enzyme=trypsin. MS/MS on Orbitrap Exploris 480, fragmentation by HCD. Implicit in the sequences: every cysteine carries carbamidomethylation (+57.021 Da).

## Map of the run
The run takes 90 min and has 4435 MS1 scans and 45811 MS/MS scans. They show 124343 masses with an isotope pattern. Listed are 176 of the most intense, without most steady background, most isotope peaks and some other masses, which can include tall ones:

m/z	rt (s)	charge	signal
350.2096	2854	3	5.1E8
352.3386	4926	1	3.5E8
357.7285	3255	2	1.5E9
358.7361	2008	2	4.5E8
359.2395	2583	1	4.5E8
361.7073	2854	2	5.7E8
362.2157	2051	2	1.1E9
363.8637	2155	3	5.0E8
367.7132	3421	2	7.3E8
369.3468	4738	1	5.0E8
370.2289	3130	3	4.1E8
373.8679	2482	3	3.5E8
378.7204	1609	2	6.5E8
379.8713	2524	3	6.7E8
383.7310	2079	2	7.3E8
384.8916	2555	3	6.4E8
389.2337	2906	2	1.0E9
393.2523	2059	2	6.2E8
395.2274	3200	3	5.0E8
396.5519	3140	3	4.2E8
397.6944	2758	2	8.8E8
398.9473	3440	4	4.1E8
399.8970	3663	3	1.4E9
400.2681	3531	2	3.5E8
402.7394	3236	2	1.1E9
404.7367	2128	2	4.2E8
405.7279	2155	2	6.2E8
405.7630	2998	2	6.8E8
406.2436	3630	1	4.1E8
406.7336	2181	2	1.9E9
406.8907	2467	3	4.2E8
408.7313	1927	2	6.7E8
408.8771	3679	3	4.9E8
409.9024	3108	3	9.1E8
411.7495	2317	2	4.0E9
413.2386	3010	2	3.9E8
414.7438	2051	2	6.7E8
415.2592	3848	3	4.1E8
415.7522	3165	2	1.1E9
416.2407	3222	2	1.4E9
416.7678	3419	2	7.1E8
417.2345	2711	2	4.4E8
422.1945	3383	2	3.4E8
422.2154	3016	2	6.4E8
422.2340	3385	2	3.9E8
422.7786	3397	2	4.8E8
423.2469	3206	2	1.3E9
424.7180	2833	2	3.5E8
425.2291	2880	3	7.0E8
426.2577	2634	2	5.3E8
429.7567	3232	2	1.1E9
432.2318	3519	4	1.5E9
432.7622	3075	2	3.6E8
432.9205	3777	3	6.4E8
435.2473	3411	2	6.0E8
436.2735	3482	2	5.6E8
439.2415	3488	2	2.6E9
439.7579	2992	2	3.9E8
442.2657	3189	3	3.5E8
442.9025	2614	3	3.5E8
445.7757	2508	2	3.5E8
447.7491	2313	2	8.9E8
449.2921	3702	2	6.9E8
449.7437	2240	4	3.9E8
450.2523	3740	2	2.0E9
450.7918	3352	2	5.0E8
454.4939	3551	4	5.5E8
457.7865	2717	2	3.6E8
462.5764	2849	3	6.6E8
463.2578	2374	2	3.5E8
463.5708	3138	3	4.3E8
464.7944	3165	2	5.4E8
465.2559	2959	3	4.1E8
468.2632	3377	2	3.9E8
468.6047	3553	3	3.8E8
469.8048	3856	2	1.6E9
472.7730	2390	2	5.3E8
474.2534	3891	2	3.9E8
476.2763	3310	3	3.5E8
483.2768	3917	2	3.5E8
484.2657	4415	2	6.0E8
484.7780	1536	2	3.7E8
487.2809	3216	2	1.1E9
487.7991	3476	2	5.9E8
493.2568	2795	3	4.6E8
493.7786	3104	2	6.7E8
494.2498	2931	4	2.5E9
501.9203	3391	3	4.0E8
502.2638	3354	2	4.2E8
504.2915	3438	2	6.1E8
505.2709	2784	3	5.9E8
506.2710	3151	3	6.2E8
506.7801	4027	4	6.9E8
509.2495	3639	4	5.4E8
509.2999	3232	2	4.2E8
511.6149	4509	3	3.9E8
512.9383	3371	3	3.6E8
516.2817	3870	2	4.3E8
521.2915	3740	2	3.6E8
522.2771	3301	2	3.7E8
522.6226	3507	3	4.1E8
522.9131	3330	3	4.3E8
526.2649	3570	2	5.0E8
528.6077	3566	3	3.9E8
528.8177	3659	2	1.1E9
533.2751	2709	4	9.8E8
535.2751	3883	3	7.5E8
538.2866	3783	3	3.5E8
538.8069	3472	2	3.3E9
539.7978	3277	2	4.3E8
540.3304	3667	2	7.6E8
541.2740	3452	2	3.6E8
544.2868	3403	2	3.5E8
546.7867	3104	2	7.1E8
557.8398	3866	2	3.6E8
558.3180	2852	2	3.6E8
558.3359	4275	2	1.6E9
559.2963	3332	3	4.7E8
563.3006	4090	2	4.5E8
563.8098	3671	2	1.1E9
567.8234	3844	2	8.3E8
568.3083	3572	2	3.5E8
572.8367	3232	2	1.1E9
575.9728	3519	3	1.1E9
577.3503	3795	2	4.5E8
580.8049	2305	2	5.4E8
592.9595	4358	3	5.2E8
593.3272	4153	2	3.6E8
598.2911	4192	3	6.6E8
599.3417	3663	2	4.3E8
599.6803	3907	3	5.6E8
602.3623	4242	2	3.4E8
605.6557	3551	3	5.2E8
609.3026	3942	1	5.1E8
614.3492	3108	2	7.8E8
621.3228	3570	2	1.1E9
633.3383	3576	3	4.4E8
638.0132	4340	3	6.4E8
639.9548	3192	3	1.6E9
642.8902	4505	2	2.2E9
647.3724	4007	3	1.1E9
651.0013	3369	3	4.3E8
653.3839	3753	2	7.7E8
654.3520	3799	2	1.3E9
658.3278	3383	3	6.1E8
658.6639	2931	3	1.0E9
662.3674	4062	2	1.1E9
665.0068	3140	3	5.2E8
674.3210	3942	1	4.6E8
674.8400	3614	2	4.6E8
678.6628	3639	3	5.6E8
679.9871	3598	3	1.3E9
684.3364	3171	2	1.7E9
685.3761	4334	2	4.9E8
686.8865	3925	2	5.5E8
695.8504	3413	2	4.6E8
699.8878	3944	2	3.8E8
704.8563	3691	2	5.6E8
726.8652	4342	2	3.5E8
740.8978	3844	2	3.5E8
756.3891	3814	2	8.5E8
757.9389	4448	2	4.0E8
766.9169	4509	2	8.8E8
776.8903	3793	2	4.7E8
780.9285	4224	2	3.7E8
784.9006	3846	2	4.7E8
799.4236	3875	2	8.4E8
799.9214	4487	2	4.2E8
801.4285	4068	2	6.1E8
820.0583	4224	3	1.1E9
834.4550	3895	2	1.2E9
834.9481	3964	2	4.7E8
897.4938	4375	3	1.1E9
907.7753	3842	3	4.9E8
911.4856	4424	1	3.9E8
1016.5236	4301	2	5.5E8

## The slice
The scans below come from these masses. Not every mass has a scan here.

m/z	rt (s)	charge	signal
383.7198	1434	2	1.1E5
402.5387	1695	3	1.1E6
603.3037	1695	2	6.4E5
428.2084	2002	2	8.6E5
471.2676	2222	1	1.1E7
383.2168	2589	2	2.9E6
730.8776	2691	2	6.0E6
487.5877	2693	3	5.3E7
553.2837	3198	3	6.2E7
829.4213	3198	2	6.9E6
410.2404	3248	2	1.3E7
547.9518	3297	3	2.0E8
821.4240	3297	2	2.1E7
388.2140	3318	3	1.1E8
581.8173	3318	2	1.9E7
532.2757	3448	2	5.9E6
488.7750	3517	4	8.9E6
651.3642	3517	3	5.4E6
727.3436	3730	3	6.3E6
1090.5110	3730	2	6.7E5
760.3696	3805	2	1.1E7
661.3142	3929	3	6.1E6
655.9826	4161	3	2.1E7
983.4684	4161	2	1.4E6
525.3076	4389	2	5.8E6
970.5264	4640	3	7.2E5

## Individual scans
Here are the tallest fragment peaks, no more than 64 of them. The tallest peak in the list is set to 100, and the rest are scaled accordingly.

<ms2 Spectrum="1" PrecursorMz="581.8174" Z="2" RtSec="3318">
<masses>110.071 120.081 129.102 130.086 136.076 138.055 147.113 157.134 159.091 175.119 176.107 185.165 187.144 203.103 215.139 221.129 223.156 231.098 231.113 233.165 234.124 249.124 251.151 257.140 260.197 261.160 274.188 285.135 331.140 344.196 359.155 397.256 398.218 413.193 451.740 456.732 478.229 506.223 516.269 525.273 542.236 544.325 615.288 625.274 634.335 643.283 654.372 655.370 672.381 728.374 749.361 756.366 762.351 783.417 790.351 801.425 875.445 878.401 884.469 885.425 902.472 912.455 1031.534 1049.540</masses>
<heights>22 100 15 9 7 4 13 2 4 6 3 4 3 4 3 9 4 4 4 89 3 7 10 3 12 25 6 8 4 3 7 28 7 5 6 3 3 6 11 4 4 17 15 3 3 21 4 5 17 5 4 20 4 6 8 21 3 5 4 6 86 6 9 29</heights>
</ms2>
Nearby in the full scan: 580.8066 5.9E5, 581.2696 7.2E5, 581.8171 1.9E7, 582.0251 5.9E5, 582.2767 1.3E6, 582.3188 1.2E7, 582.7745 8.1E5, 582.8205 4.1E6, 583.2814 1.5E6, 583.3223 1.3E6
Labelled peaks: 147.11 = y1 | 260.20 = y2 | 397.26 = y3 | 544.33 = y4 | 672.38 = y5 | 801.43 = y6 | 902.47 = y7 | 451.74 = y7++ | 1049.54 = y8 | 525.27 = y8++ | 261.16 = b2 | 129.10 = y1-H2O | 130.09 = y1-NH3 | 783.42 = y6-H2O | 884.47 = y7-H2O | 1031.53 = y8-H2O | 516.27 = y8-H2O++ | 344.20 = b3-H2O | 885.43 = b7-H2O | 233.17 = a2 | 203.10 = int(TE-CO) | 221.13 = int(FT-CO) | 223.16 = int(HL-CO) | 231.10 = int(TE) | 231.11 = int(FT-H2O) | 249.12 = int(FT) | 251.15 = int(HL) | 257.14 = int(FH-CO) | 285.14 = int(FH) | 359.16 = int(TEQ) | 398.22 = int(FHL) | 413.19 = int(QFH) | 506.22 = int(FTEQ) | 542.24 = int(EQFH) | 110.07 = Imm-H | 120.08 = Imm-F
Leading candidate: IFTEQFHLK
Estimated probability: 0.99

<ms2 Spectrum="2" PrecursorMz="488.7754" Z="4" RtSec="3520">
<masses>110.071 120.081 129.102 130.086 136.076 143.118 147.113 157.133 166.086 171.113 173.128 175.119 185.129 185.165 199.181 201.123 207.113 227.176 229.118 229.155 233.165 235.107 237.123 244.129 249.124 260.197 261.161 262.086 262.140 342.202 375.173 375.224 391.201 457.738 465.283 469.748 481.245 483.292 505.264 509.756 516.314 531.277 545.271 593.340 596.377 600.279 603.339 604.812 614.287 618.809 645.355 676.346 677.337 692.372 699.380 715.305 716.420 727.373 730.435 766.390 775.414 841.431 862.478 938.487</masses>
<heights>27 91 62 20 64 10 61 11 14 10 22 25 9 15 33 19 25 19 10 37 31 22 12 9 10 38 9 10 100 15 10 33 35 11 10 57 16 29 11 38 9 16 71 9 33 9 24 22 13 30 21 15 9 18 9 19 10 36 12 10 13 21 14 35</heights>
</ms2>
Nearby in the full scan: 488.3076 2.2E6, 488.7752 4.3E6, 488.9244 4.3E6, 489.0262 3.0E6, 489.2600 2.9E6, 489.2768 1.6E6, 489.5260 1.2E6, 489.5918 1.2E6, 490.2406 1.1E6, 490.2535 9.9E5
Labelled peaks: 147.11 = y1 | 260.20 = y2 | 841.43 = y7 | 938.49 = y8 | 469.75 = y8++ | 505.26 = y9++ | 483.29 = b5 | 596.38 = b6 | 129.10 = y1-H2O | 130.09 = y1-NH3 | 465.28 = b5-H2O | 110.07 = Imm-H | 136.08 = Imm-Y
Leading candidate: KGPSIIIAYAPCINHGLK
Estimated probability: 0.90

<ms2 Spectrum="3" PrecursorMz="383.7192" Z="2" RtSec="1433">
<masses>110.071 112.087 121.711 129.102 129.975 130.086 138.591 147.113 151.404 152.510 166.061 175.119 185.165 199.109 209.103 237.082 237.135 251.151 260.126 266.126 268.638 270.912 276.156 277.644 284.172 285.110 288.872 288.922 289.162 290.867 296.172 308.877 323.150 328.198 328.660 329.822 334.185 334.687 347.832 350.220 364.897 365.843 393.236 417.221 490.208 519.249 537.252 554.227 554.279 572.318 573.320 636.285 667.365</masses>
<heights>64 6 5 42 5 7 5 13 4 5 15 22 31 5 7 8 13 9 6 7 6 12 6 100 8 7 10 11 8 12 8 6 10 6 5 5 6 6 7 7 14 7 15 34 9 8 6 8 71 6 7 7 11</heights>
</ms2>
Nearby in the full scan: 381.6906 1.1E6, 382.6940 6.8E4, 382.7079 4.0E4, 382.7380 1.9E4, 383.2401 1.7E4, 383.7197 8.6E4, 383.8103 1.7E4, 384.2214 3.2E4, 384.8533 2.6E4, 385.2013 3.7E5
Labelled peaks: nothing assigned
Leading candidate: no peptide assigned

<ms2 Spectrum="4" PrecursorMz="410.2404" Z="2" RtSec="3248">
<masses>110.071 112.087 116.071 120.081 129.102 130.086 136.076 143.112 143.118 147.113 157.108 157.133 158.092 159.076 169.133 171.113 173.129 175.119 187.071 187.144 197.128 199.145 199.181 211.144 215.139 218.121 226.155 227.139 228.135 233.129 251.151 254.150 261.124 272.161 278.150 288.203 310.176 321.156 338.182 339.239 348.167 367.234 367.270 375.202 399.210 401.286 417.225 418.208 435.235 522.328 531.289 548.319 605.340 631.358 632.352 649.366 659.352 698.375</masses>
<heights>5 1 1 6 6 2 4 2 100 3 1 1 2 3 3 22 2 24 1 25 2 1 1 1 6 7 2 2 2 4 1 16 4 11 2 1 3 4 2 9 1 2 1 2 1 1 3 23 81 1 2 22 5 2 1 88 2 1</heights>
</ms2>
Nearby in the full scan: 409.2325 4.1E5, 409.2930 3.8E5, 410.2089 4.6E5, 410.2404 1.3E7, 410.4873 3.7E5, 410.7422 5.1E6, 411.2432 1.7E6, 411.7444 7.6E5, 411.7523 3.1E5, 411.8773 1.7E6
Labelled peaks: 175.12 = y1 | 338.18 = y2 | 435.24 = y3 | 548.32 = y4 | 649.37 = y5 | 171.11 = b2 | 272.16 = b3 | 157.11 = y1-H2O | 158.09 = y1-NH3 | 321.16 = y2-NH3 | 417.23 = y3-H2O | 418.21 = y3-NH3 | 531.29 = y4-NH3 | 631.36 = y5-H2O | 254.15 = b3-H2O | 367.23 = b4-H2O | 143.12 = a2 | 187.14 = int(IT-CO) | 197.13 = int(IT-H2O) | 211.14 = int(LP) | 215.14 = int(IT) | 233.13 = int(PY-CO) | 261.12 = int(PY) | 112.09 = Imm-R-NH3 | 136.08 = Imm-Y
Leading candidate: GITLPYR
Estimated probability: 0.85

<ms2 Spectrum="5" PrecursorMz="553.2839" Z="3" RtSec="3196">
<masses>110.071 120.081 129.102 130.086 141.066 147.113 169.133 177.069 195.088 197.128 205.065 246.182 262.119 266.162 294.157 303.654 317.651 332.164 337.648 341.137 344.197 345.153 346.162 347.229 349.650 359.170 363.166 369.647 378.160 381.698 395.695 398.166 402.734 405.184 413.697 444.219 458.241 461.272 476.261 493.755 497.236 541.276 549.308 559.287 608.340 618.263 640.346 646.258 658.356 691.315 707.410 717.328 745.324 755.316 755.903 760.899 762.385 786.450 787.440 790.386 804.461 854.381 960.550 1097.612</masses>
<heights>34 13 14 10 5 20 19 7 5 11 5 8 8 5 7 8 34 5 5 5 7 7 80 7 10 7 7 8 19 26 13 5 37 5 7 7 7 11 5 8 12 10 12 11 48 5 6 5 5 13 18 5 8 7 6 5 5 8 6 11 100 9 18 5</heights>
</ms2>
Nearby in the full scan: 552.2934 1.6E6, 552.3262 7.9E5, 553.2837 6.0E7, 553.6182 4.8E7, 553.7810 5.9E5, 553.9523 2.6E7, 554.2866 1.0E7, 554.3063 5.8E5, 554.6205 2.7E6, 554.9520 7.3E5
Labelled peaks: 147.11 = y1 | 246.18 = y2 | 347.23 = y3 | 461.27 = y4 | 608.34 = y5 | 707.41 = y6 | 804.46 = y7 | 402.73 = y7++ | 960.55 = y9 | 1097.61 = y10 | 549.31 = y10++ | 755.90 = y14++ | 205.07 = b2 | 349.65 = b6++ | 755.32 = b7 | 378.16 = b7++ | 854.38 = b8 | 129.10 = y1-H2O | 130.09 = y1-NH3 | 786.45 = y7-H2O | 787.44 = y7-NH3 | 141.07 = b2-CH4SO | 398.17 = b4-CH4SO | 497.24 = b5-CH4SO | 341.14 = b6-NH3++ | 691.32 = b7-CH4SO | 369.65 = b7-NH3++ | 790.39 = b8-CH4SO | 177.07 = a2 | 169.13 = int(VP-CO) | 195.09 = int(HG) | 197.13 = int(VP) | 262.12 = int(FN) | 294.16 = int(VHG) | 344.20 = int(PVF) | 345.15 = int(FNT-H2O) | 363.17 = int(FNT) | 458.24 = int(PVFN) | 559.29 = int(PVFNT) | 658.36 = int(PVFNTV) | 110.07 = Imm-H | 120.08 = Imm-F
Leading candidate: M(+15.99)GQEVHGVPVFNTVK
Estimated probability: 0.99

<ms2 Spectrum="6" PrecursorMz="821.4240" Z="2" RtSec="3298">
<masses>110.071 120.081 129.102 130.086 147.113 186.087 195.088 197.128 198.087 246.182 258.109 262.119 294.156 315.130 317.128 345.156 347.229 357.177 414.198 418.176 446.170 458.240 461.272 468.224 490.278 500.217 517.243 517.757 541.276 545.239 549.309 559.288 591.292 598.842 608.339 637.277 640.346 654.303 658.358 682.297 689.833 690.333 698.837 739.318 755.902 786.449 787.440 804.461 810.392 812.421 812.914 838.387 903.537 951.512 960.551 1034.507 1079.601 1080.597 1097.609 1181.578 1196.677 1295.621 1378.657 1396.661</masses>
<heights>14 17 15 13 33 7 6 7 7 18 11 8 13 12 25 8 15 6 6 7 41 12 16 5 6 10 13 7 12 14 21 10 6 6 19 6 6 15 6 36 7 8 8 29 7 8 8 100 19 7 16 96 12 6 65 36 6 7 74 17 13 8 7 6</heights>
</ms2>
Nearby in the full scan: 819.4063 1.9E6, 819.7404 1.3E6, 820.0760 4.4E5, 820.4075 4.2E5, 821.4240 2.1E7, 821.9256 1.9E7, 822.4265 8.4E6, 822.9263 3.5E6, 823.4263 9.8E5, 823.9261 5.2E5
Against scan 5, this peptide measures about 16.00 Da lighter. The peaks in common include scan 5's y3, y4, y5, y7, y9, y10, y10++ and y14++. Moved by the same mass: that scan's b7 to 739.32, b8 to 838.39.
Labelled peaks: 147.11 = y1 | 246.18 = y2 | 347.23 = y3 | 461.27 = y4 | 608.34 = y5 | 804.46 = y7 | 903.54 = y8 | 960.55 = y9 | 1097.61 = y10 | 549.31 = y10++ | 1196.68 = y11 | 598.84 = y11++ | 755.90 = y14++ | 317.13 = b3 | 446.17 = b4 | 545.24 = b5 | 682.30 = b6 | 739.32 = b7 | 838.39 = b8 | 468.22 = b9++ | 1034.51 = b10 | 517.76 = b10++ | 1181.58 = b11 | 591.29 = b11++ | 1295.62 = b12 | 1396.66 = b13 | 698.84 = b13++ | 129.10 = y1-H2O | 130.09 = y1-NH3 | 786.45 = y7-H2O | 787.44 = y7-NH3 | 1079.60 = y10-H2O | 1378.66 = b13-H2O | 689.83 = b13-H2O++ | 418.18 = a4 | 517.24 = a5 | 654.30 = a6 | 810.39 = a8 | 812.42 = precursor-H2O++ | 812.91 = precursor-NH3++ | 186.09 = int(GQ) | 195.09 = int(HG) | 197.13 = int(VP) | 258.11 = int(QE) | 262.12 = int(FN) | 294.16 = int(VHG) | 315.13 = int(GQE) | 357.18 = int(QEV) | 414.20 = int(GQEV) | 458.24 = int(PVFN) | 559.29 = int(PVFNT) | 658.36 = int(PVFNTV) | 110.07 = Imm-H | 120.08 = Imm-F | 690.33 = b13-H2O++ 13C | 1080.60 = y10-H2O 13C
Leading candidate: MGQEVHGVPVFNTVK
Estimated probability: 0.99

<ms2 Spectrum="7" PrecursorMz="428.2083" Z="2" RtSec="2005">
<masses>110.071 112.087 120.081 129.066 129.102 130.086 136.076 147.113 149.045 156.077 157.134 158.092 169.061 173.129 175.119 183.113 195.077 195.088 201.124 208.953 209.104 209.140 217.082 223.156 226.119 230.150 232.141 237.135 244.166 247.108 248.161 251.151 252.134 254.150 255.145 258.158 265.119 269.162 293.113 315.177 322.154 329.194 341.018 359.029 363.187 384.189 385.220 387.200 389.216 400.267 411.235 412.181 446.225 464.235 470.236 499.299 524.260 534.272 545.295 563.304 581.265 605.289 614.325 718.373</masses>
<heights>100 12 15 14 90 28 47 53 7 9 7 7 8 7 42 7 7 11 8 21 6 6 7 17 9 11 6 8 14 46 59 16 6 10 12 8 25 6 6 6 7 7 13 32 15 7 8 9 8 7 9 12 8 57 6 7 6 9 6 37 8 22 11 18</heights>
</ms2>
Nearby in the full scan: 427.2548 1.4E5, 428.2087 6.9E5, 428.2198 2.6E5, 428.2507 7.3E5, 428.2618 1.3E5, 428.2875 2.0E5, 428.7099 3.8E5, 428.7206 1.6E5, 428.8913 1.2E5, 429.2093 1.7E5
Labelled peaks: 147.11 = y1 | 248.16 = y2 | 363.19 = y3 | 464.24 = y4 | 563.30 = y5 | 293.11 = b2 | 129.10 = y1-H2O | 130.09 = y1-NH3 | 230.15 = y2-H2O | 446.23 = y4-H2O | 545.30 = y5-H2O | 265.12 = a2 | 136.08 = Imm-Y
Leading candidate: EYVTDTK
Estimated probability: 0.99

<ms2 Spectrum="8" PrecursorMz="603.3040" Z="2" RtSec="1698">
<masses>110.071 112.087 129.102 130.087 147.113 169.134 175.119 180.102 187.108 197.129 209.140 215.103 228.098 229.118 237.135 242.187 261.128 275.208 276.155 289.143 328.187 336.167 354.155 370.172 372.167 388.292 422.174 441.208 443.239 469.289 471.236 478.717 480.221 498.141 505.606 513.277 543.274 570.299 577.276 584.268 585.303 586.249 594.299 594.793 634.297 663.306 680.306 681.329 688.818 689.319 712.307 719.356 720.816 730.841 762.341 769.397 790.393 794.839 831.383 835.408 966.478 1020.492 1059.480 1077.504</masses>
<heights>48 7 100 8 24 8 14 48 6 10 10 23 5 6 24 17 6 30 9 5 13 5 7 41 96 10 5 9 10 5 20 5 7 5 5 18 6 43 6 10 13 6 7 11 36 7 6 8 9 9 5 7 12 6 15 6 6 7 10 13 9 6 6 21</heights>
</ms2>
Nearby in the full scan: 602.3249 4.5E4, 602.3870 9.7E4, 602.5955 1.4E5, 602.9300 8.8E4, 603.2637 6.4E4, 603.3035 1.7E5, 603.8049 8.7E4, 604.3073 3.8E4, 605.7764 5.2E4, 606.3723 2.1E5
Labelled peaks: 147.11 = y1 | 276.16 = y2 | 719.36 = y6 | 790.39 = y7 | 1020.49 = y9 | 1077.50 = y10 | 831.38 = b8 | 129.10 = y1-H2O | 130.09 = y1-NH3 | 594.30 = precursor-H2O++ | 594.79 = precursor-NH3++
Leading candidate: KGETAEQSVEK
Estimated probability: 0.90

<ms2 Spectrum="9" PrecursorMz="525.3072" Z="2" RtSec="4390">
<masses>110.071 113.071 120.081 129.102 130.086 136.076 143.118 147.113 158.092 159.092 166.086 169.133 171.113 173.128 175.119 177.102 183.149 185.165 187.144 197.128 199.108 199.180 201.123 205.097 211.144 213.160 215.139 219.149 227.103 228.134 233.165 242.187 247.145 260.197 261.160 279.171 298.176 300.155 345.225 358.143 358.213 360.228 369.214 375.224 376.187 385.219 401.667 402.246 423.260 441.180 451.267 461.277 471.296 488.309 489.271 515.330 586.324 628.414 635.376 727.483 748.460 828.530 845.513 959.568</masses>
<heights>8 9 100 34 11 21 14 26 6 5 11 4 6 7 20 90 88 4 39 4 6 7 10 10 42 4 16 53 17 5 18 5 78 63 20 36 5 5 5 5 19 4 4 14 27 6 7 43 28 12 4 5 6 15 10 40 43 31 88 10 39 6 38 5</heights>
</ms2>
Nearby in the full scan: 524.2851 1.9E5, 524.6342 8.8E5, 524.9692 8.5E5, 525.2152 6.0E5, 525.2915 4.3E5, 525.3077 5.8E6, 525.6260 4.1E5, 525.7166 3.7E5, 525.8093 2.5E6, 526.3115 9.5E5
Labelled peaks: 147.11 = y1 | 260.20 = y2 | 375.22 = y3 | 488.31 = y4 | 635.38 = y5 | 748.46 = y6 | 845.51 = y7 | 423.26 = y7++ | 205.10 = b2 | 129.10 = y1-H2O | 130.09 = y1-NH3 | 242.19 = y2-H2O | 177.10 = a2 | 358.21 = int(FPI) | 376.19 = int(FLD) | 471.30 = int(PIFL) | 489.27 = int(IFLD) | 586.32 = int(PIFLD) | 120.08 = Imm-F
Leading candidate: GFPIFLDLK
Estimated probability: 0.99

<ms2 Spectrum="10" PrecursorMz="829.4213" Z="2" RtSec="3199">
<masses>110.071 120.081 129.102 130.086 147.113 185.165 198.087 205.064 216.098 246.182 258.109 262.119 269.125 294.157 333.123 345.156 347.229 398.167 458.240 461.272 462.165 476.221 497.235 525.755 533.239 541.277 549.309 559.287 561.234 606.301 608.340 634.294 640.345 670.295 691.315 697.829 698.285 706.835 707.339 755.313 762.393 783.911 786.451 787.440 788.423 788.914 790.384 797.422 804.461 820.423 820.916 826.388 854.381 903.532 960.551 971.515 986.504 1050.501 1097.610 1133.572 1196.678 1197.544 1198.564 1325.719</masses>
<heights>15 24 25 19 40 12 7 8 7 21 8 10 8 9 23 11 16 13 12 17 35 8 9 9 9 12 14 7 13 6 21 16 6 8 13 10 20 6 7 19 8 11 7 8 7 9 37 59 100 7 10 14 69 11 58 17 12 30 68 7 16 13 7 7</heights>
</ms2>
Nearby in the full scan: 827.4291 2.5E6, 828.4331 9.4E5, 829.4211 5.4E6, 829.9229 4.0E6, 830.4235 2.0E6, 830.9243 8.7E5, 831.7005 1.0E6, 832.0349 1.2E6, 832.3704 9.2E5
Same neutral mass as scan 5, at another charge and at about the same time. The peaks in common include scan 5's y2, y3, y4, y5, y7, y9, y10 and y10++.
Labelled peaks: 147.11 = y1 | 246.18 = y2 | 347.23 = y3 | 461.27 = y4 | 608.34 = y5 | 804.46 = y7 | 903.53 = y8 | 960.55 = y9 | 1097.61 = y10 | 549.31 = y10++ | 1196.68 = y11 | 1325.72 = y12 | 205.06 = b2 | 333.12 = b3 | 462.17 = b4 | 561.23 = b5 | 755.31 = b7 | 854.38 = b8 | 476.22 = b9++ | 1050.50 = b10 | 525.76 = b10++ | 706.84 = b13++ | 129.10 = y1-H2O | 130.09 = y1-NH3 | 786.45 = y7-H2O | 787.44 = y7-NH3 | 269.13 = b3-CH4SO | 398.17 = b4-CH4SO | 497.24 = b5-CH4SO | 634.29 = b6-CH4SO | 691.32 = b7-CH4SO | 790.38 = b8-CH4SO | 986.50 = b10-CH4SO | 1133.57 = b11-CH4SO | 697.83 = b13-H2O++ | 533.24 = a5 | 826.39 = a8 | 797.42 = precursor-CH4SO++ | 820.42 = precursor-H2O++ | 820.92 = precursor-NH3++ | 198.09 = int(NT-H2O) | 216.10 = int(NT) | 258.11 = int(QE) | 262.12 = int(FN) | 294.16 = int(VHG) | 458.24 = int(PVFN) | 559.29 = int(PVFNT) | 110.07 = Imm-H | 120.08 = Imm-F | 707.34 = b13++ 13C
Leading candidate: M(+15.99)GQEVHGVPVFNTVK
Estimated probability: 0.99

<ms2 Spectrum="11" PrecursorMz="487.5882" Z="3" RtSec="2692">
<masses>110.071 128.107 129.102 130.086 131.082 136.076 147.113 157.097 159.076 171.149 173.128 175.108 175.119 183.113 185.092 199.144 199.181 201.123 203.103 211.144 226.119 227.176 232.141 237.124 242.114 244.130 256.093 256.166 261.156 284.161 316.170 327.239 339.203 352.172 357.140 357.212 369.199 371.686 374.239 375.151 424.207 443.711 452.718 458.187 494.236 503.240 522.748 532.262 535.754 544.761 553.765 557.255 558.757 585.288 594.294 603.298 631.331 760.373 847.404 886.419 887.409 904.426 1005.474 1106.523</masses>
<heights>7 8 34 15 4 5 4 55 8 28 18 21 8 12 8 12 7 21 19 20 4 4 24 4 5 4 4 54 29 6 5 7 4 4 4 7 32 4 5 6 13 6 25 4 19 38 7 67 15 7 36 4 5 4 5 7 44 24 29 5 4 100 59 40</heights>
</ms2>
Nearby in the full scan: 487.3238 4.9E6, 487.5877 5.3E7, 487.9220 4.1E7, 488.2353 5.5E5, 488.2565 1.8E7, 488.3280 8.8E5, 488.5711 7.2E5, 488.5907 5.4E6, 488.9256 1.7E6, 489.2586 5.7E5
Labelled peaks: 175.12 = y1 | 232.14 = y2 | 369.20 = y3 | 532.26 = y4 | 631.33 = y5 | 316.17 = y5++ | 760.37 = y6 | 847.40 = y7 | 424.21 = y7++ | 904.43 = y8 | 452.72 = y8++ | 1005.47 = y9 | 503.24 = y9++ | 1106.52 = y10 | 553.77 = y10++ | 603.30 = y11++ | 157.10 = b2 | 256.17 = b3 | 352.17 = y3-NH3 | 371.69 = y6-H2O++ | 886.42 = y8-H2O | 443.71 = y8-H2O++ | 494.24 = y9-H2O++ | 544.76 = y10-H2O++ | 594.29 = y11-H2O++ | 129.10 = a2 | 131.08 = int(TG-CO) | 159.08 = int(TG) | 171.15 = int(VV-CO) | 173.13 = int(VT-CO) | 175.11 = int(TT-CO) | 183.11 = int(VT-H2O) | 185.09 = int(TT-H2O) | 199.14 = int(VV) | 201.12 = int(VT) | 203.10 = int(TT) | 357.21 = int(GVVT) | 375.15 = int(TGSE) | 110.07 = Imm-H | 136.08 = Imm-Y
Leading candidate: VGVVTTGSEVYHGR
Estimated probability: 0.99

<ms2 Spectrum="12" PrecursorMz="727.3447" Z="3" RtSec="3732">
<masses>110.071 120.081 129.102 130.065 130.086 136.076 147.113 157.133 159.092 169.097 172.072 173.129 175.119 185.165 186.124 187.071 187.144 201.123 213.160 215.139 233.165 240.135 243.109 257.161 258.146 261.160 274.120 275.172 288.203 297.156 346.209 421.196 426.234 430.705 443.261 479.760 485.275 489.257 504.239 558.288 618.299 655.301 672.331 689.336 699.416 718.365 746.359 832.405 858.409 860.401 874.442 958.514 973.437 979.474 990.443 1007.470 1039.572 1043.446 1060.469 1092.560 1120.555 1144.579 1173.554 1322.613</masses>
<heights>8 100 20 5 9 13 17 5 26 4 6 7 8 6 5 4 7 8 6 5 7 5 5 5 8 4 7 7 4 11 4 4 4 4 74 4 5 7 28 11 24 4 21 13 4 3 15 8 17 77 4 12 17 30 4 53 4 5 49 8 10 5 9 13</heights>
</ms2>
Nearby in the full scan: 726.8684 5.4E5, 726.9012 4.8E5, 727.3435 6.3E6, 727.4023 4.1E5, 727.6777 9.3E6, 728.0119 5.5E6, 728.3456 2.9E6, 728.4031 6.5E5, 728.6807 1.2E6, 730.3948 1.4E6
Labelled peaks: 147.11 = y1 | 275.17 = y2 | 346.21 = y3 | 443.26 = y4 | 558.29 = y5 | 672.33 = y6 | 858.41 = y7 | 973.44 = y8 | 1060.47 = y9 | 1173.55 = y10 | 489.26 = b4 | 618.30 = b5 | 689.34 = b6 | 746.36 = b7 | 860.40 = b8 | 430.71 = b8++ | 1007.47 = b9 | 504.24 = b9++ | 1120.56 = b10 | 1322.61 = b12 | 129.10 = y1-H2O | 130.09 = y1-NH3 | 257.16 = y2-H2O | 258.15 = y2-NH3 | 426.23 = y4-NH3 | 655.30 = y6-NH3 | 421.20 = y7-NH3++ | 1043.45 = y9-NH3 | 990.44 = b9-NH3 | 718.37 = a7 | 832.41 = a8 | 979.47 = a9 | 1092.56 = a10 | 169.10 = int(PA) | 172.07 = int(GN) | 173.13 = int(LS-CO) | 201.12 = int(LS) | 233.17 = int(FL-CO) | 243.11 = int(AGN) | 261.16 = int(FL) | 297.16 = int(PAQ) | 120.08 = Imm-F | 159.09 = Imm-W
Leading candidate: RGQFEAGNFLSDWNDPAQK
Estimated probability: 0.99

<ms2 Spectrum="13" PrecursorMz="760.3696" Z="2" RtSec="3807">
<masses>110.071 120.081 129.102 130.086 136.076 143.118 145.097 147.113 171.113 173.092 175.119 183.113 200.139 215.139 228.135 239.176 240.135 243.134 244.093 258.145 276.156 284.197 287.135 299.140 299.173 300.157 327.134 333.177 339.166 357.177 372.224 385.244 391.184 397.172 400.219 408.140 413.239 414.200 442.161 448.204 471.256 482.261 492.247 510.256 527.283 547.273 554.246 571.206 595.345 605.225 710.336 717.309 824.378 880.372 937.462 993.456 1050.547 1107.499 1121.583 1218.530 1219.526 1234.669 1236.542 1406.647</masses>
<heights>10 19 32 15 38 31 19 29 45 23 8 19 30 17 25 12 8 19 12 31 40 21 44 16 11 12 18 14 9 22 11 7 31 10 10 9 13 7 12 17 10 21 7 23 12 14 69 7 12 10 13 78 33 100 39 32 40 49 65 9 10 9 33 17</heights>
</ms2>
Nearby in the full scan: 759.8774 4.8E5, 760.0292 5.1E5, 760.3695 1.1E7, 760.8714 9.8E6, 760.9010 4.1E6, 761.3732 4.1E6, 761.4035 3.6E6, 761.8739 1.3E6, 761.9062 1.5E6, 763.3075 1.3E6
Labelled peaks: 147.11 = y1 | 276.16 = y2 | 391.18 = y3 | 554.25 = y4 | 717.31 = y5 | 880.37 = y6 | 993.46 = y7 | 1107.50 = y8 | 1236.54 = y9 | 1406.65 = y11 | 171.11 = b2 | 284.20 = b3 | 413.24 = b4 | 527.28 = b5 | 129.10 = y1-H2O | 130.09 = y1-NH3 | 258.15 = y2-H2O | 1218.53 = y9-H2O | 1219.53 = y9-NH3 | 510.26 = b5-NH3 | 143.12 = a2 | 385.24 = a4 | 200.14 = int(NL-CO) | 215.14 = int(LE-CO) | 228.14 = int(NL) | 243.13 = int(LE) | 244.09 = int(EN) | 299.14 = int(YY-CO) | 300.16 = int(GLE) | 327.13 = int(YY) | 339.17 = int(LEN-H2O) | 357.18 = int(LEN) | 408.14 = int(YDE) | 414.20 = int(GLEN) | 442.16 = int(YYD) | 571.21 = int(YYDE) | 605.23 = int(YYYD) | 136.08 = Imm-Y
Leading candidate: LGLENLYYYDEK
Estimated probability: 0.99

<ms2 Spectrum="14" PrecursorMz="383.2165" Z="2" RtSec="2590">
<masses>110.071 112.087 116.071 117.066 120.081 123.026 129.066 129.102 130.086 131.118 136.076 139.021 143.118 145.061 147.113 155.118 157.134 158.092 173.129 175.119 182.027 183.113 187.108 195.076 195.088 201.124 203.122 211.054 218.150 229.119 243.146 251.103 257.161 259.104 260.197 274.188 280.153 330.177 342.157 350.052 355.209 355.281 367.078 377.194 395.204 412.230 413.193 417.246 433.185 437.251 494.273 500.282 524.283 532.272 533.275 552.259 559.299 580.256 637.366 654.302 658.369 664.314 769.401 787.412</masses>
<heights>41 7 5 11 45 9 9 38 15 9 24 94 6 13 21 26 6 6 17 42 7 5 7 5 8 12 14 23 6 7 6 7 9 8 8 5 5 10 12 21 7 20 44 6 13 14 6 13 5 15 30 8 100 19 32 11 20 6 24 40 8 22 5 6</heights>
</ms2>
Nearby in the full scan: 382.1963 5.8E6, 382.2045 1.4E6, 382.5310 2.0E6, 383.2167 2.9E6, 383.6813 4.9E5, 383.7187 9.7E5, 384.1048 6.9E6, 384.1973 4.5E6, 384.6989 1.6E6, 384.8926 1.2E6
Labelled peaks: 175.12 = y1 | 274.19 = y2 | 437.25 = y3 | 524.28 = y4 | 637.37 = y5 | 129.07 = b2 | 158.09 = y1-NH3 | 257.16 = y2-NH3 | 112.09 = Imm-R-NH3 | 136.08 = Imm-Y
Leading candidate: GAISYVR
Estimated probability: 0.85

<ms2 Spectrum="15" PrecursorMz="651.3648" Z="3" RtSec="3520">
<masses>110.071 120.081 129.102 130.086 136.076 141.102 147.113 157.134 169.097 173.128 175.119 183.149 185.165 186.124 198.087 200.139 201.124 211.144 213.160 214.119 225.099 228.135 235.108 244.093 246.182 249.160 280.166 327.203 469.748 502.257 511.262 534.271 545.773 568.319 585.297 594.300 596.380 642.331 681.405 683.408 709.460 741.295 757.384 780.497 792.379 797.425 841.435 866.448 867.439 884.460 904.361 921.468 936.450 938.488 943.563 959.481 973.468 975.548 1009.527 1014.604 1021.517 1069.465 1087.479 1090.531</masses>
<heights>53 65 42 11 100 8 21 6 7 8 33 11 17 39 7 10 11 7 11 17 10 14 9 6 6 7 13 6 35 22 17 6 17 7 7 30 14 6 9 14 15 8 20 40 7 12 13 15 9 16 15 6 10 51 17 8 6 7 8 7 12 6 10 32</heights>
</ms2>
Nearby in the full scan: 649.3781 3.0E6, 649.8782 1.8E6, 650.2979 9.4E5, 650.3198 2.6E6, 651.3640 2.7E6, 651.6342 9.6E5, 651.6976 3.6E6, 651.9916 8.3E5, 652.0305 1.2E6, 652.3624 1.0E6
The same neutral mass as scan 2, at another charge and at about the same time. Recurring here: scan 2's b6, y1, y7, y8 and y8++.
Labelled peaks: 147.11 = y1 | 568.32 = y5 | 681.41 = y6 | 841.44 = y7 | 938.49 = y8 | 469.75 = y8++ | 1009.53 = y9 | 186.12 = b2 | 596.38 = b6 | 709.46 = b7 | 780.50 = b8 | 943.56 = b9 | 1014.60 = b10 | 129.10 = y1-H2O | 130.09 = y1-NH3 | 921.47 = y8-NH3 | 169.10 = b2-NH3 | 173.13 = int(SI-CO) | 200.14 = int(IN-CO) | 201.12 = int(SI) | 228.14 = int(IN) | 235.11 = int(AY) | 110.07 = Imm-H | 136.08 = Imm-Y
Leading candidate: KGPSIIIAYAPCINHGLK
Estimated probability: 0.99

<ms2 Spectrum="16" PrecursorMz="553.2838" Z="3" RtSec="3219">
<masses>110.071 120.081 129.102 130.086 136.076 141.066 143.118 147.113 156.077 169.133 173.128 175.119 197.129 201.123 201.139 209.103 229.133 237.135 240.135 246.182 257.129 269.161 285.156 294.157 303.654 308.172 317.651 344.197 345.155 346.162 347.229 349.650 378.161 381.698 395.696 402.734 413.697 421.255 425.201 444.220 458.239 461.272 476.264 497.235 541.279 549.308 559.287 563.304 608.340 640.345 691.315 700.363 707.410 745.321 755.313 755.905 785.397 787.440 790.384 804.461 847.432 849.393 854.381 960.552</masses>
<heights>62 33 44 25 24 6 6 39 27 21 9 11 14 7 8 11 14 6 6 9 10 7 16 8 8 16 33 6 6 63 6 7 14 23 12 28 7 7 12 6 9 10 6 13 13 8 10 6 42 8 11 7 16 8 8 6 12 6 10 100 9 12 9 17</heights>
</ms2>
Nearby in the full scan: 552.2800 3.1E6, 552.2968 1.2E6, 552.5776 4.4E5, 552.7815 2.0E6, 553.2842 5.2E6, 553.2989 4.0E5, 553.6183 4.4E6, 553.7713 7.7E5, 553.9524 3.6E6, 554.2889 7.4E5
Same precursor as scan 5 and at about the same time. Recurring here: that scan's y4, y5, y6, y7, y7++, y9, y10++ and y14++.
Labelled peaks: 147.11 = y1 | 246.18 = y2 | 347.23 = y3 | 461.27 = y4 | 608.34 = y5 | 707.41 = y6 | 804.46 = y7 | 402.73 = y7++ | 960.55 = y9 | 549.31 = y10++ | 755.91 = y14++ | 349.65 = b6++ | 755.31 = b7 | 378.16 = b7++ | 854.38 = b8 | 129.10 = y1-H2O | 130.09 = y1-NH3 | 787.44 = y7-NH3 | 141.07 = b2-CH4SO | 497.24 = b5-CH4SO | 691.32 = b7-CH4SO | 790.38 = b8-CH4SO | 169.13 = int(VP-CO) | 173.13 = int(TV-CO) | 197.13 = int(VP) | 201.12 = int(TV) | 237.14 = int(VH) | 294.16 = int(VHG) | 344.20 = int(PVF) | 458.24 = int(PVFN) | 559.29 = int(PVFNT) | 110.07 = Imm-H | 120.08 = Imm-F
Leading candidate: M(+15.99)GQEVHGVPVFNTVK
Estimated probability: 0.99

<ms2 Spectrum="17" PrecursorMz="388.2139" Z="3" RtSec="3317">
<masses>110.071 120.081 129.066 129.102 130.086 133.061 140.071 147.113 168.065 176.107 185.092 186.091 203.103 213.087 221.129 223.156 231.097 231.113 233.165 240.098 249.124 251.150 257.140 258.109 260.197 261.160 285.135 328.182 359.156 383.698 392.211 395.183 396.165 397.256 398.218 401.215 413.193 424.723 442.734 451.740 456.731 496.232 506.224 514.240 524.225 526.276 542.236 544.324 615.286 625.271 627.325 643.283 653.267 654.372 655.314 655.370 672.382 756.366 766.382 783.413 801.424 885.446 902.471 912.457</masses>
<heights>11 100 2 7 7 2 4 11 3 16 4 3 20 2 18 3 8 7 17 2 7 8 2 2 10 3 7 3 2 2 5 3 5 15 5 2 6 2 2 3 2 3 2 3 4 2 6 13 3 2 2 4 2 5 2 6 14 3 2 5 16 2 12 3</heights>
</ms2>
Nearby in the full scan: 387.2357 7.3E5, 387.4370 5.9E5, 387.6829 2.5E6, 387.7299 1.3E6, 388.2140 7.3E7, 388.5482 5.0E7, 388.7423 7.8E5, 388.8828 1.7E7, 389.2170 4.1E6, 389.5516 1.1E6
Same neutral mass as scan 1, at another charge and at about the same time. The peaks in common include that scan's y1, y2, y3, y4, y5, y6, y7 and y7++.
Labelled peaks: 147.11 = y1 | 260.20 = y2 | 397.26 = y3 | 544.32 = y4 | 672.38 = y5 | 801.42 = y6 | 401.22 = y6++ | 902.47 = y7 | 451.74 = y7++ | 261.16 = b2 | 766.38 = b6 | 129.10 = y1-H2O | 130.09 = y1-NH3 | 328.18 = y5-NH3++ | 783.41 = y6-H2O | 392.21 = y6-H2O++ | 885.45 = y7-NH3 | 442.73 = y7-H2O++ | 233.17 = a2 | 203.10 = int(TE-CO) | 213.09 = int(TE-H2O) | 221.13 = int(FT-CO) | 223.16 = int(HL-CO) | 231.10 = int(TE) | 231.11 = int(FT-H2O) | 240.10 = int(EQ-H2O) | 249.12 = int(FT) | 251.15 = int(HL) | 257.14 = int(FH-CO) | 258.11 = int(EQ) | 285.14 = int(FH) | 359.16 = int(TEQ) | 398.22 = int(FHL) | 413.19 = int(QFH) | 506.22 = int(FTEQ) | 526.28 = int(QFHL) | 542.24 = int(EQFH) | 110.07 = Imm-H | 120.08 = Imm-F
Leading candidate: IFTEQFHLK
Estimated probability: 0.99

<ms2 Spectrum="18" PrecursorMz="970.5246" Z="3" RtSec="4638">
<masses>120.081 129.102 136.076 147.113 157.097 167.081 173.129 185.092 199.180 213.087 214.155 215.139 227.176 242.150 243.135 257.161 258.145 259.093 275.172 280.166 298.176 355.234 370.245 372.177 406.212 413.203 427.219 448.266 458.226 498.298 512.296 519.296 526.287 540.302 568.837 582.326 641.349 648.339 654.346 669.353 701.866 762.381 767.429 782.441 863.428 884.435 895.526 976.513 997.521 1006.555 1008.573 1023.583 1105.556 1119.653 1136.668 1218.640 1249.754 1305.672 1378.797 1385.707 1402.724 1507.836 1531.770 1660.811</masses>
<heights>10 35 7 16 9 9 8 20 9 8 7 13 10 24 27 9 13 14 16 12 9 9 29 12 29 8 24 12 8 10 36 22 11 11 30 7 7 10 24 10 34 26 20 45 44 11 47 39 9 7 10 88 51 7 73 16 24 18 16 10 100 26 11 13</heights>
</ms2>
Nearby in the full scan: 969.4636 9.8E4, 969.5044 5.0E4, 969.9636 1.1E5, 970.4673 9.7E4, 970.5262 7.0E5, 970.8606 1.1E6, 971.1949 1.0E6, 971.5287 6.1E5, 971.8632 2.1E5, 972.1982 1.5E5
Labelled peaks: 147.11 = y1 | 275.17 = y2 | 406.21 = y3 | 519.30 = y4 | 648.34 = y5 | 762.38 = y6 | 863.43 = y7 | 976.51 = y8 | 1105.56 = y9 | 1218.64 = y10 | 1305.67 = y11 | 1402.72 = y12 | 701.87 = y12++ | 1531.77 = y13 | 1660.81 = y14 | 370.25 = b4 | 582.33 = b6 | 669.35 = b7 | 782.44 = b8 | 895.53 = b9 | 448.27 = b9++ | 1023.58 = b10 | 512.30 = b10++ | 1136.67 = b11 | 568.84 = b11++ | 1249.75 = b12 | 1378.80 = b13 | 1507.84 = b14 | 129.10 = y1-H2O | 257.16 = y2-H2O | 258.15 = y2-NH3 | 1385.71 = y12-NH3 | 1006.56 = b10-NH3 | 157.10 = int(PS-CO) | 167.08 = int(PS-H2O) | 185.09 = int(PS) | 199.18 = int(LI-CO) | 213.09 = int(PD) | 214.16 = int(IQ-CO) | 215.14 = int(LT) | 227.18 = int(LI) | 242.15 = int(IQ) | 243.14 = int(IE) | 259.09 = int(EE) | 280.17 = int(PSI-H2O) | 298.18 = int(PSI) | 355.23 = int(LIQ) | 372.18 = int(IEE) | 413.20 = int(PDSL) | 427.22 = int(EPSI) | 458.23 = int(ELTN) | 526.29 = int(PDSLI) | 540.30 = int(PSIEL) | 641.35 = int(PSIELT) | 654.35 = int(PDSLIQ)
Leading candidate: KLGAPDSLIQIIEEPSIELTNELMQK
Estimated probability: 0.99

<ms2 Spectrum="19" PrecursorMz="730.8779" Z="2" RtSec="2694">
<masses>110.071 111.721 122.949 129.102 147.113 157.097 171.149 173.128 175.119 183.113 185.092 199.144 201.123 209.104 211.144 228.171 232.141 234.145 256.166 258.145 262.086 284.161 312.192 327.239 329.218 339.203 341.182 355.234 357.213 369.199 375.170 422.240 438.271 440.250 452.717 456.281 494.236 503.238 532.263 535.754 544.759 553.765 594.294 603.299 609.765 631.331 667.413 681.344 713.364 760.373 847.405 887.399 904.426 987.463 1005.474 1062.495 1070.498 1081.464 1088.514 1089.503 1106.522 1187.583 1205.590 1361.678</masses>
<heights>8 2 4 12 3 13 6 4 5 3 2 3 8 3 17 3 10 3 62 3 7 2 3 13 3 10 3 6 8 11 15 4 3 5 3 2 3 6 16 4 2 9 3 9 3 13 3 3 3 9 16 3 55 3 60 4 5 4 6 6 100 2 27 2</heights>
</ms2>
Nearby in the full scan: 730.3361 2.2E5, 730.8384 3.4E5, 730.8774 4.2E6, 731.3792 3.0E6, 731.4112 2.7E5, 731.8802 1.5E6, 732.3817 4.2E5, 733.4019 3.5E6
Same neutral mass as scan 11, at another charge and at about the same time. The peaks in common include scan 11's y7, y8, y8++, y9, y9++, y10, y10++ and y11++.
Labelled peaks: 175.12 = y1 | 232.14 = y2 | 369.20 = y3 | 532.26 = y4 | 631.33 = y5 | 760.37 = y6 | 847.41 = y7 | 904.43 = y8 | 452.72 = y8++ | 1005.47 = y9 | 503.24 = y9++ | 1106.52 = y10 | 553.77 = y10++ | 1205.59 = y11 | 603.30 = y11++ | 1361.68 = y13 | 681.34 = y13++ | 157.10 = b2 | 256.17 = b3 | 355.23 = b4 | 456.28 = b5 | 887.40 = y8-NH3 | 987.46 = y9-H2O | 494.24 = y9-H2O++ | 1088.51 = y10-H2O | 1089.50 = y10-NH3 | 544.76 = y10-H2O++ | 1187.58 = y11-H2O | 594.29 = y11-H2O++ | 438.27 = b5-H2O | 129.10 = a2 | 228.17 = a3 | 327.24 = a4 | 171.15 = int(VV-CO) | 173.13 = int(VT-CO) | 183.11 = int(VT-H2O) | 199.14 = int(VV) | 201.12 = int(VT) | 357.21 = int(GVVT) | 110.07 = Imm-H
Leading candidate: VGVVTTGSEVYHGR
Estimated probability: 0.99

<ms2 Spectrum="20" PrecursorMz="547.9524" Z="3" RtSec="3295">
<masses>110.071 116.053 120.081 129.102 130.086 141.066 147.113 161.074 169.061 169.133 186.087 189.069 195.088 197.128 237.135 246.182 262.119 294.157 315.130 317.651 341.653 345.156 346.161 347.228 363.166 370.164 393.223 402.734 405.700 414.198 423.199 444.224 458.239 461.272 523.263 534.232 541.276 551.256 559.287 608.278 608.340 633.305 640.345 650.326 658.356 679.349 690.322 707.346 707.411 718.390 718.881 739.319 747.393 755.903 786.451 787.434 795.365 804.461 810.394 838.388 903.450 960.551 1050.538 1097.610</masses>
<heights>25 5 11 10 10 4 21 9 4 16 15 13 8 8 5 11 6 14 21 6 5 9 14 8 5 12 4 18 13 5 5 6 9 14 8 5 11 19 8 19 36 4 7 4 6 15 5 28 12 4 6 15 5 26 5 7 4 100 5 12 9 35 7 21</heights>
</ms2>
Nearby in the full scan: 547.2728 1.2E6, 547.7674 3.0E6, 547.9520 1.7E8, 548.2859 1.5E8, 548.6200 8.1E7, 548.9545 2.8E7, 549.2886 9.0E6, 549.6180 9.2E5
The same neutral mass as scan 6, in a different charge state and at about the same time. Shared peaks include that scan's y2, y3, y4, y5, y7, y9, y10 and y14++.
Labelled peaks: 147.11 = y1 | 246.18 = y2 | 347.23 = y3 | 461.27 = y4 | 608.34 = y5 | 707.41 = y6 | 804.46 = y7 | 402.73 = y7++ | 960.55 = y9 | 1097.61 = y10 | 755.90 = y14++ | 189.07 = b2 | 341.65 = b6++ | 739.32 = b7 | 370.16 = b7++ | 838.39 = b8 | 129.10 = y1-H2O | 130.09 = y1-NH3 | 786.45 = y7-H2O | 787.43 = y7-NH3 | 718.39 = y13-H2O++ | 718.88 = y13-NH3++ | 747.39 = y14-NH3++ | 690.32 = b13-NH3++ | 161.07 = a2 | 810.39 = a8 | 169.13 = int(VP-CO) | 186.09 = int(GQ) | 195.09 = int(HG) | 197.13 = int(VP) | 237.14 = int(VH) | 262.12 = int(FN) | 294.16 = int(VHG) | 315.13 = int(GQE) | 345.16 = int(FNT-H2O) | 363.17 = int(FNT) | 393.22 = int(VHGV) | 414.20 = int(GQEV) | 423.20 = int(EVHG) | 458.24 = int(PVFN) | 559.29 = int(PVFNT) | 658.36 = int(PVFNTV) | 110.07 = Imm-H | 120.08 = Imm-F
Leading candidate: MGQEVHGVPVFNTVK
Estimated probability: 0.99

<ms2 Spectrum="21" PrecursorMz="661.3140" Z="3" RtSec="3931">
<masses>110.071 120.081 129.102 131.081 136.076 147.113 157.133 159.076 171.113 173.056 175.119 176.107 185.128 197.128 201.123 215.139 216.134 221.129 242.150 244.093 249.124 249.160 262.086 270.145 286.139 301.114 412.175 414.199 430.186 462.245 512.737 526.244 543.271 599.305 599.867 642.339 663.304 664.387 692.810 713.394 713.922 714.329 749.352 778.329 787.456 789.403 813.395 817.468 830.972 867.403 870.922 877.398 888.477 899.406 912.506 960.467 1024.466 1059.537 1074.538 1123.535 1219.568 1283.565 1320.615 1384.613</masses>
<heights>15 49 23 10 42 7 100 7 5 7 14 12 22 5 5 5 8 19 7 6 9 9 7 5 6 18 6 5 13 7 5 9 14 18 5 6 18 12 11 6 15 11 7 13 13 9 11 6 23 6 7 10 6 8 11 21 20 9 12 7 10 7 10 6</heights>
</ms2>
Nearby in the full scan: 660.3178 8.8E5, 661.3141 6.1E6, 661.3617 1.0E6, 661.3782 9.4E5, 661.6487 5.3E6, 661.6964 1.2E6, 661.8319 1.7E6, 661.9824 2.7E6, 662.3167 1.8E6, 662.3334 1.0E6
Labelled peaks: 175.12 = y1 | 526.24 = y4 | 663.30 = y5 | 778.33 = y6 | 877.40 = y7 | 1024.47 = y8 | 512.74 = y8++ | 1123.54 = y9 | 1283.57 = y10 | 1384.61 = y11 | 692.81 = y11++ | 749.35 = y12++ | 899.41 = y15++ | 185.13 = b2 | 242.15 = b3 | 462.25 = y4-CH4SO | 599.31 = y5-CH4SO | 714.33 = y6-CH4SO | 813.40 = y7-CH4SO | 960.47 = y8-CH4SO | 1059.54 = y9-CH4SO | 1219.57 = y10-CH4SO | 1320.62 = y11-CH4SO | 867.40 = y15-CH4SO++ | 157.13 = a2 | 171.11 = int(IG) | 173.06 = int(GD) | 197.13 = int(LT-H2O) | 215.14 = int(LT) | 244.09 = int(DQ) | 262.09 = int(TC) | 286.14 = int(IGD) | 301.11 = int(GDQ) | 414.20 = int(IGDQ) | 110.07 = Imm-H | 120.08 = Imm-F
Leading candidate: AIGDQLTCVFVDHGFM(+15.99)R
Estimated probability: 0.99

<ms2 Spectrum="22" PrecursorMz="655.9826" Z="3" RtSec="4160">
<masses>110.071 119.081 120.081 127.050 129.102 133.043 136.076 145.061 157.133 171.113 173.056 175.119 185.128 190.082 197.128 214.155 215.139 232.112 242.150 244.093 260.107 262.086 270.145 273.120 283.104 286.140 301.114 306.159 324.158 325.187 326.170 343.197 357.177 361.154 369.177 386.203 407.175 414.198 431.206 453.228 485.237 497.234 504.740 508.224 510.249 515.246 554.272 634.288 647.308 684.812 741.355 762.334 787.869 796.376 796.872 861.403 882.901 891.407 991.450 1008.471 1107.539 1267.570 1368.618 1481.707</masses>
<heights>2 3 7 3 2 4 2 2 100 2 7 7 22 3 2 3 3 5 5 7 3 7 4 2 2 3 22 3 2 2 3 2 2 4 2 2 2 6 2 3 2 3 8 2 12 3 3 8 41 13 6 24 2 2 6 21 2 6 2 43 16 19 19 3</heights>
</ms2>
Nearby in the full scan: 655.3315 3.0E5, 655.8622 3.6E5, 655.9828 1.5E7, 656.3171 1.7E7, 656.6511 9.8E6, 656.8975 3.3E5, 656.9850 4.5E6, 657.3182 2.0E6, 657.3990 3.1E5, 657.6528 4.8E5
Compared with scan 21, the neutral mass is about 15.99 Da lighter. The peaks in common include that scan's b2, b3 and y1. Shifted by that mass: that scan's y4 to 510.25, y5 to 647.31, y6 to 762.33, y7 to 861.40, y8 to 1008.47.
Labelled peaks: 175.12 = y1 | 306.16 = y2 | 453.23 = y3 | 510.25 = y4 | 647.31 = y5 | 324.16 = y5++ | 762.33 = y6 | 861.40 = y7 | 431.21 = y7++ | 1008.47 = y8 | 504.74 = y8++ | 1107.54 = y9 | 554.27 = y9++ | 1267.57 = y10 | 634.29 = y10++ | 1368.62 = y11 | 684.81 = y11++ | 1481.71 = y12 | 741.36 = y12++ | 891.41 = y15++ | 185.13 = b2 | 242.15 = b3 | 357.18 = b4 | 485.24 = b5 | 991.45 = y8-NH3 | 796.38 = y13-H2O++ | 796.87 = y13-NH3++ | 882.90 = y15-NH3++ | 157.13 = a2 | 214.16 = a3 | 145.06 = int(GD-CO) | 171.11 = int(IG) | 173.06 = int(GD) | 197.13 = int(LT-H2O) | 215.14 = int(LT) | 232.11 = int(CV-CO) | 244.09 = int(DQ) | 260.11 = int(CV) | 262.09 = int(TC) | 286.14 = int(IGD) | 301.11 = int(GDQ) | 325.19 = int(QLT-H2O) | 343.20 = int(QLT) | 361.15 = int(TCV) | 407.18 = int(CVF) | 414.20 = int(IGDQ) | 508.22 = int(TCVF) | 110.07 = Imm-H | 120.08 = Imm-F | 133.04 = Imm-C(cam)
Leading candidate: AIGDQLTCVFVDHGFMR
Estimated probability: 0.99

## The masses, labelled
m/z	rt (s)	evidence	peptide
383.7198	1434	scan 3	unknown
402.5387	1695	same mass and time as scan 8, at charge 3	KGETAEQSVEK
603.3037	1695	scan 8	KGETAEQSVEK
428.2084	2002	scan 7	EYVTDTK
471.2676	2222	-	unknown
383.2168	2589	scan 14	GAISYVR
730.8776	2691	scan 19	VGVVTTGSEVYHGR
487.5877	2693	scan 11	VGVVTTGSEVYHGR
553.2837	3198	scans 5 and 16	M(+15.99)GQEVHGVPVFNTVK
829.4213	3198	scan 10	M(+15.99)GQEVHGVPVFNTVK
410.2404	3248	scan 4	GITLPYR
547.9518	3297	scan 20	MGQEVHGVPVFNTVK
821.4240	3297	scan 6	MGQEVHGVPVFNTVK
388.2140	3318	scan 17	IFTEQFHLK
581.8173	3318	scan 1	IFTEQFHLK
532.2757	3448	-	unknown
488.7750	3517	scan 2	KGPSIIIAYAPCINHGLK
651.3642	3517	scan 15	KGPSIIIAYAPCINHGLK
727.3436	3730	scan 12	RGQFEAGNFLSDWNDPAQK
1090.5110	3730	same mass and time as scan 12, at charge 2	RGQFEAGNFLSDWNDPAQK
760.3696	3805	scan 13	LGLENLYYYDEK
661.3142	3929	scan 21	AIGDQLTCVFVDHGFM(+15.99)R
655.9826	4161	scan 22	AIGDQLTCVFVDHGFMR
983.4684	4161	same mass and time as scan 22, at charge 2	AIGDQLTCVFVDHGFMR
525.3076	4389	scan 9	GFPIFLDLK
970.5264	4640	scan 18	KLGAPDSLIQIIEEPSIELTNELMQK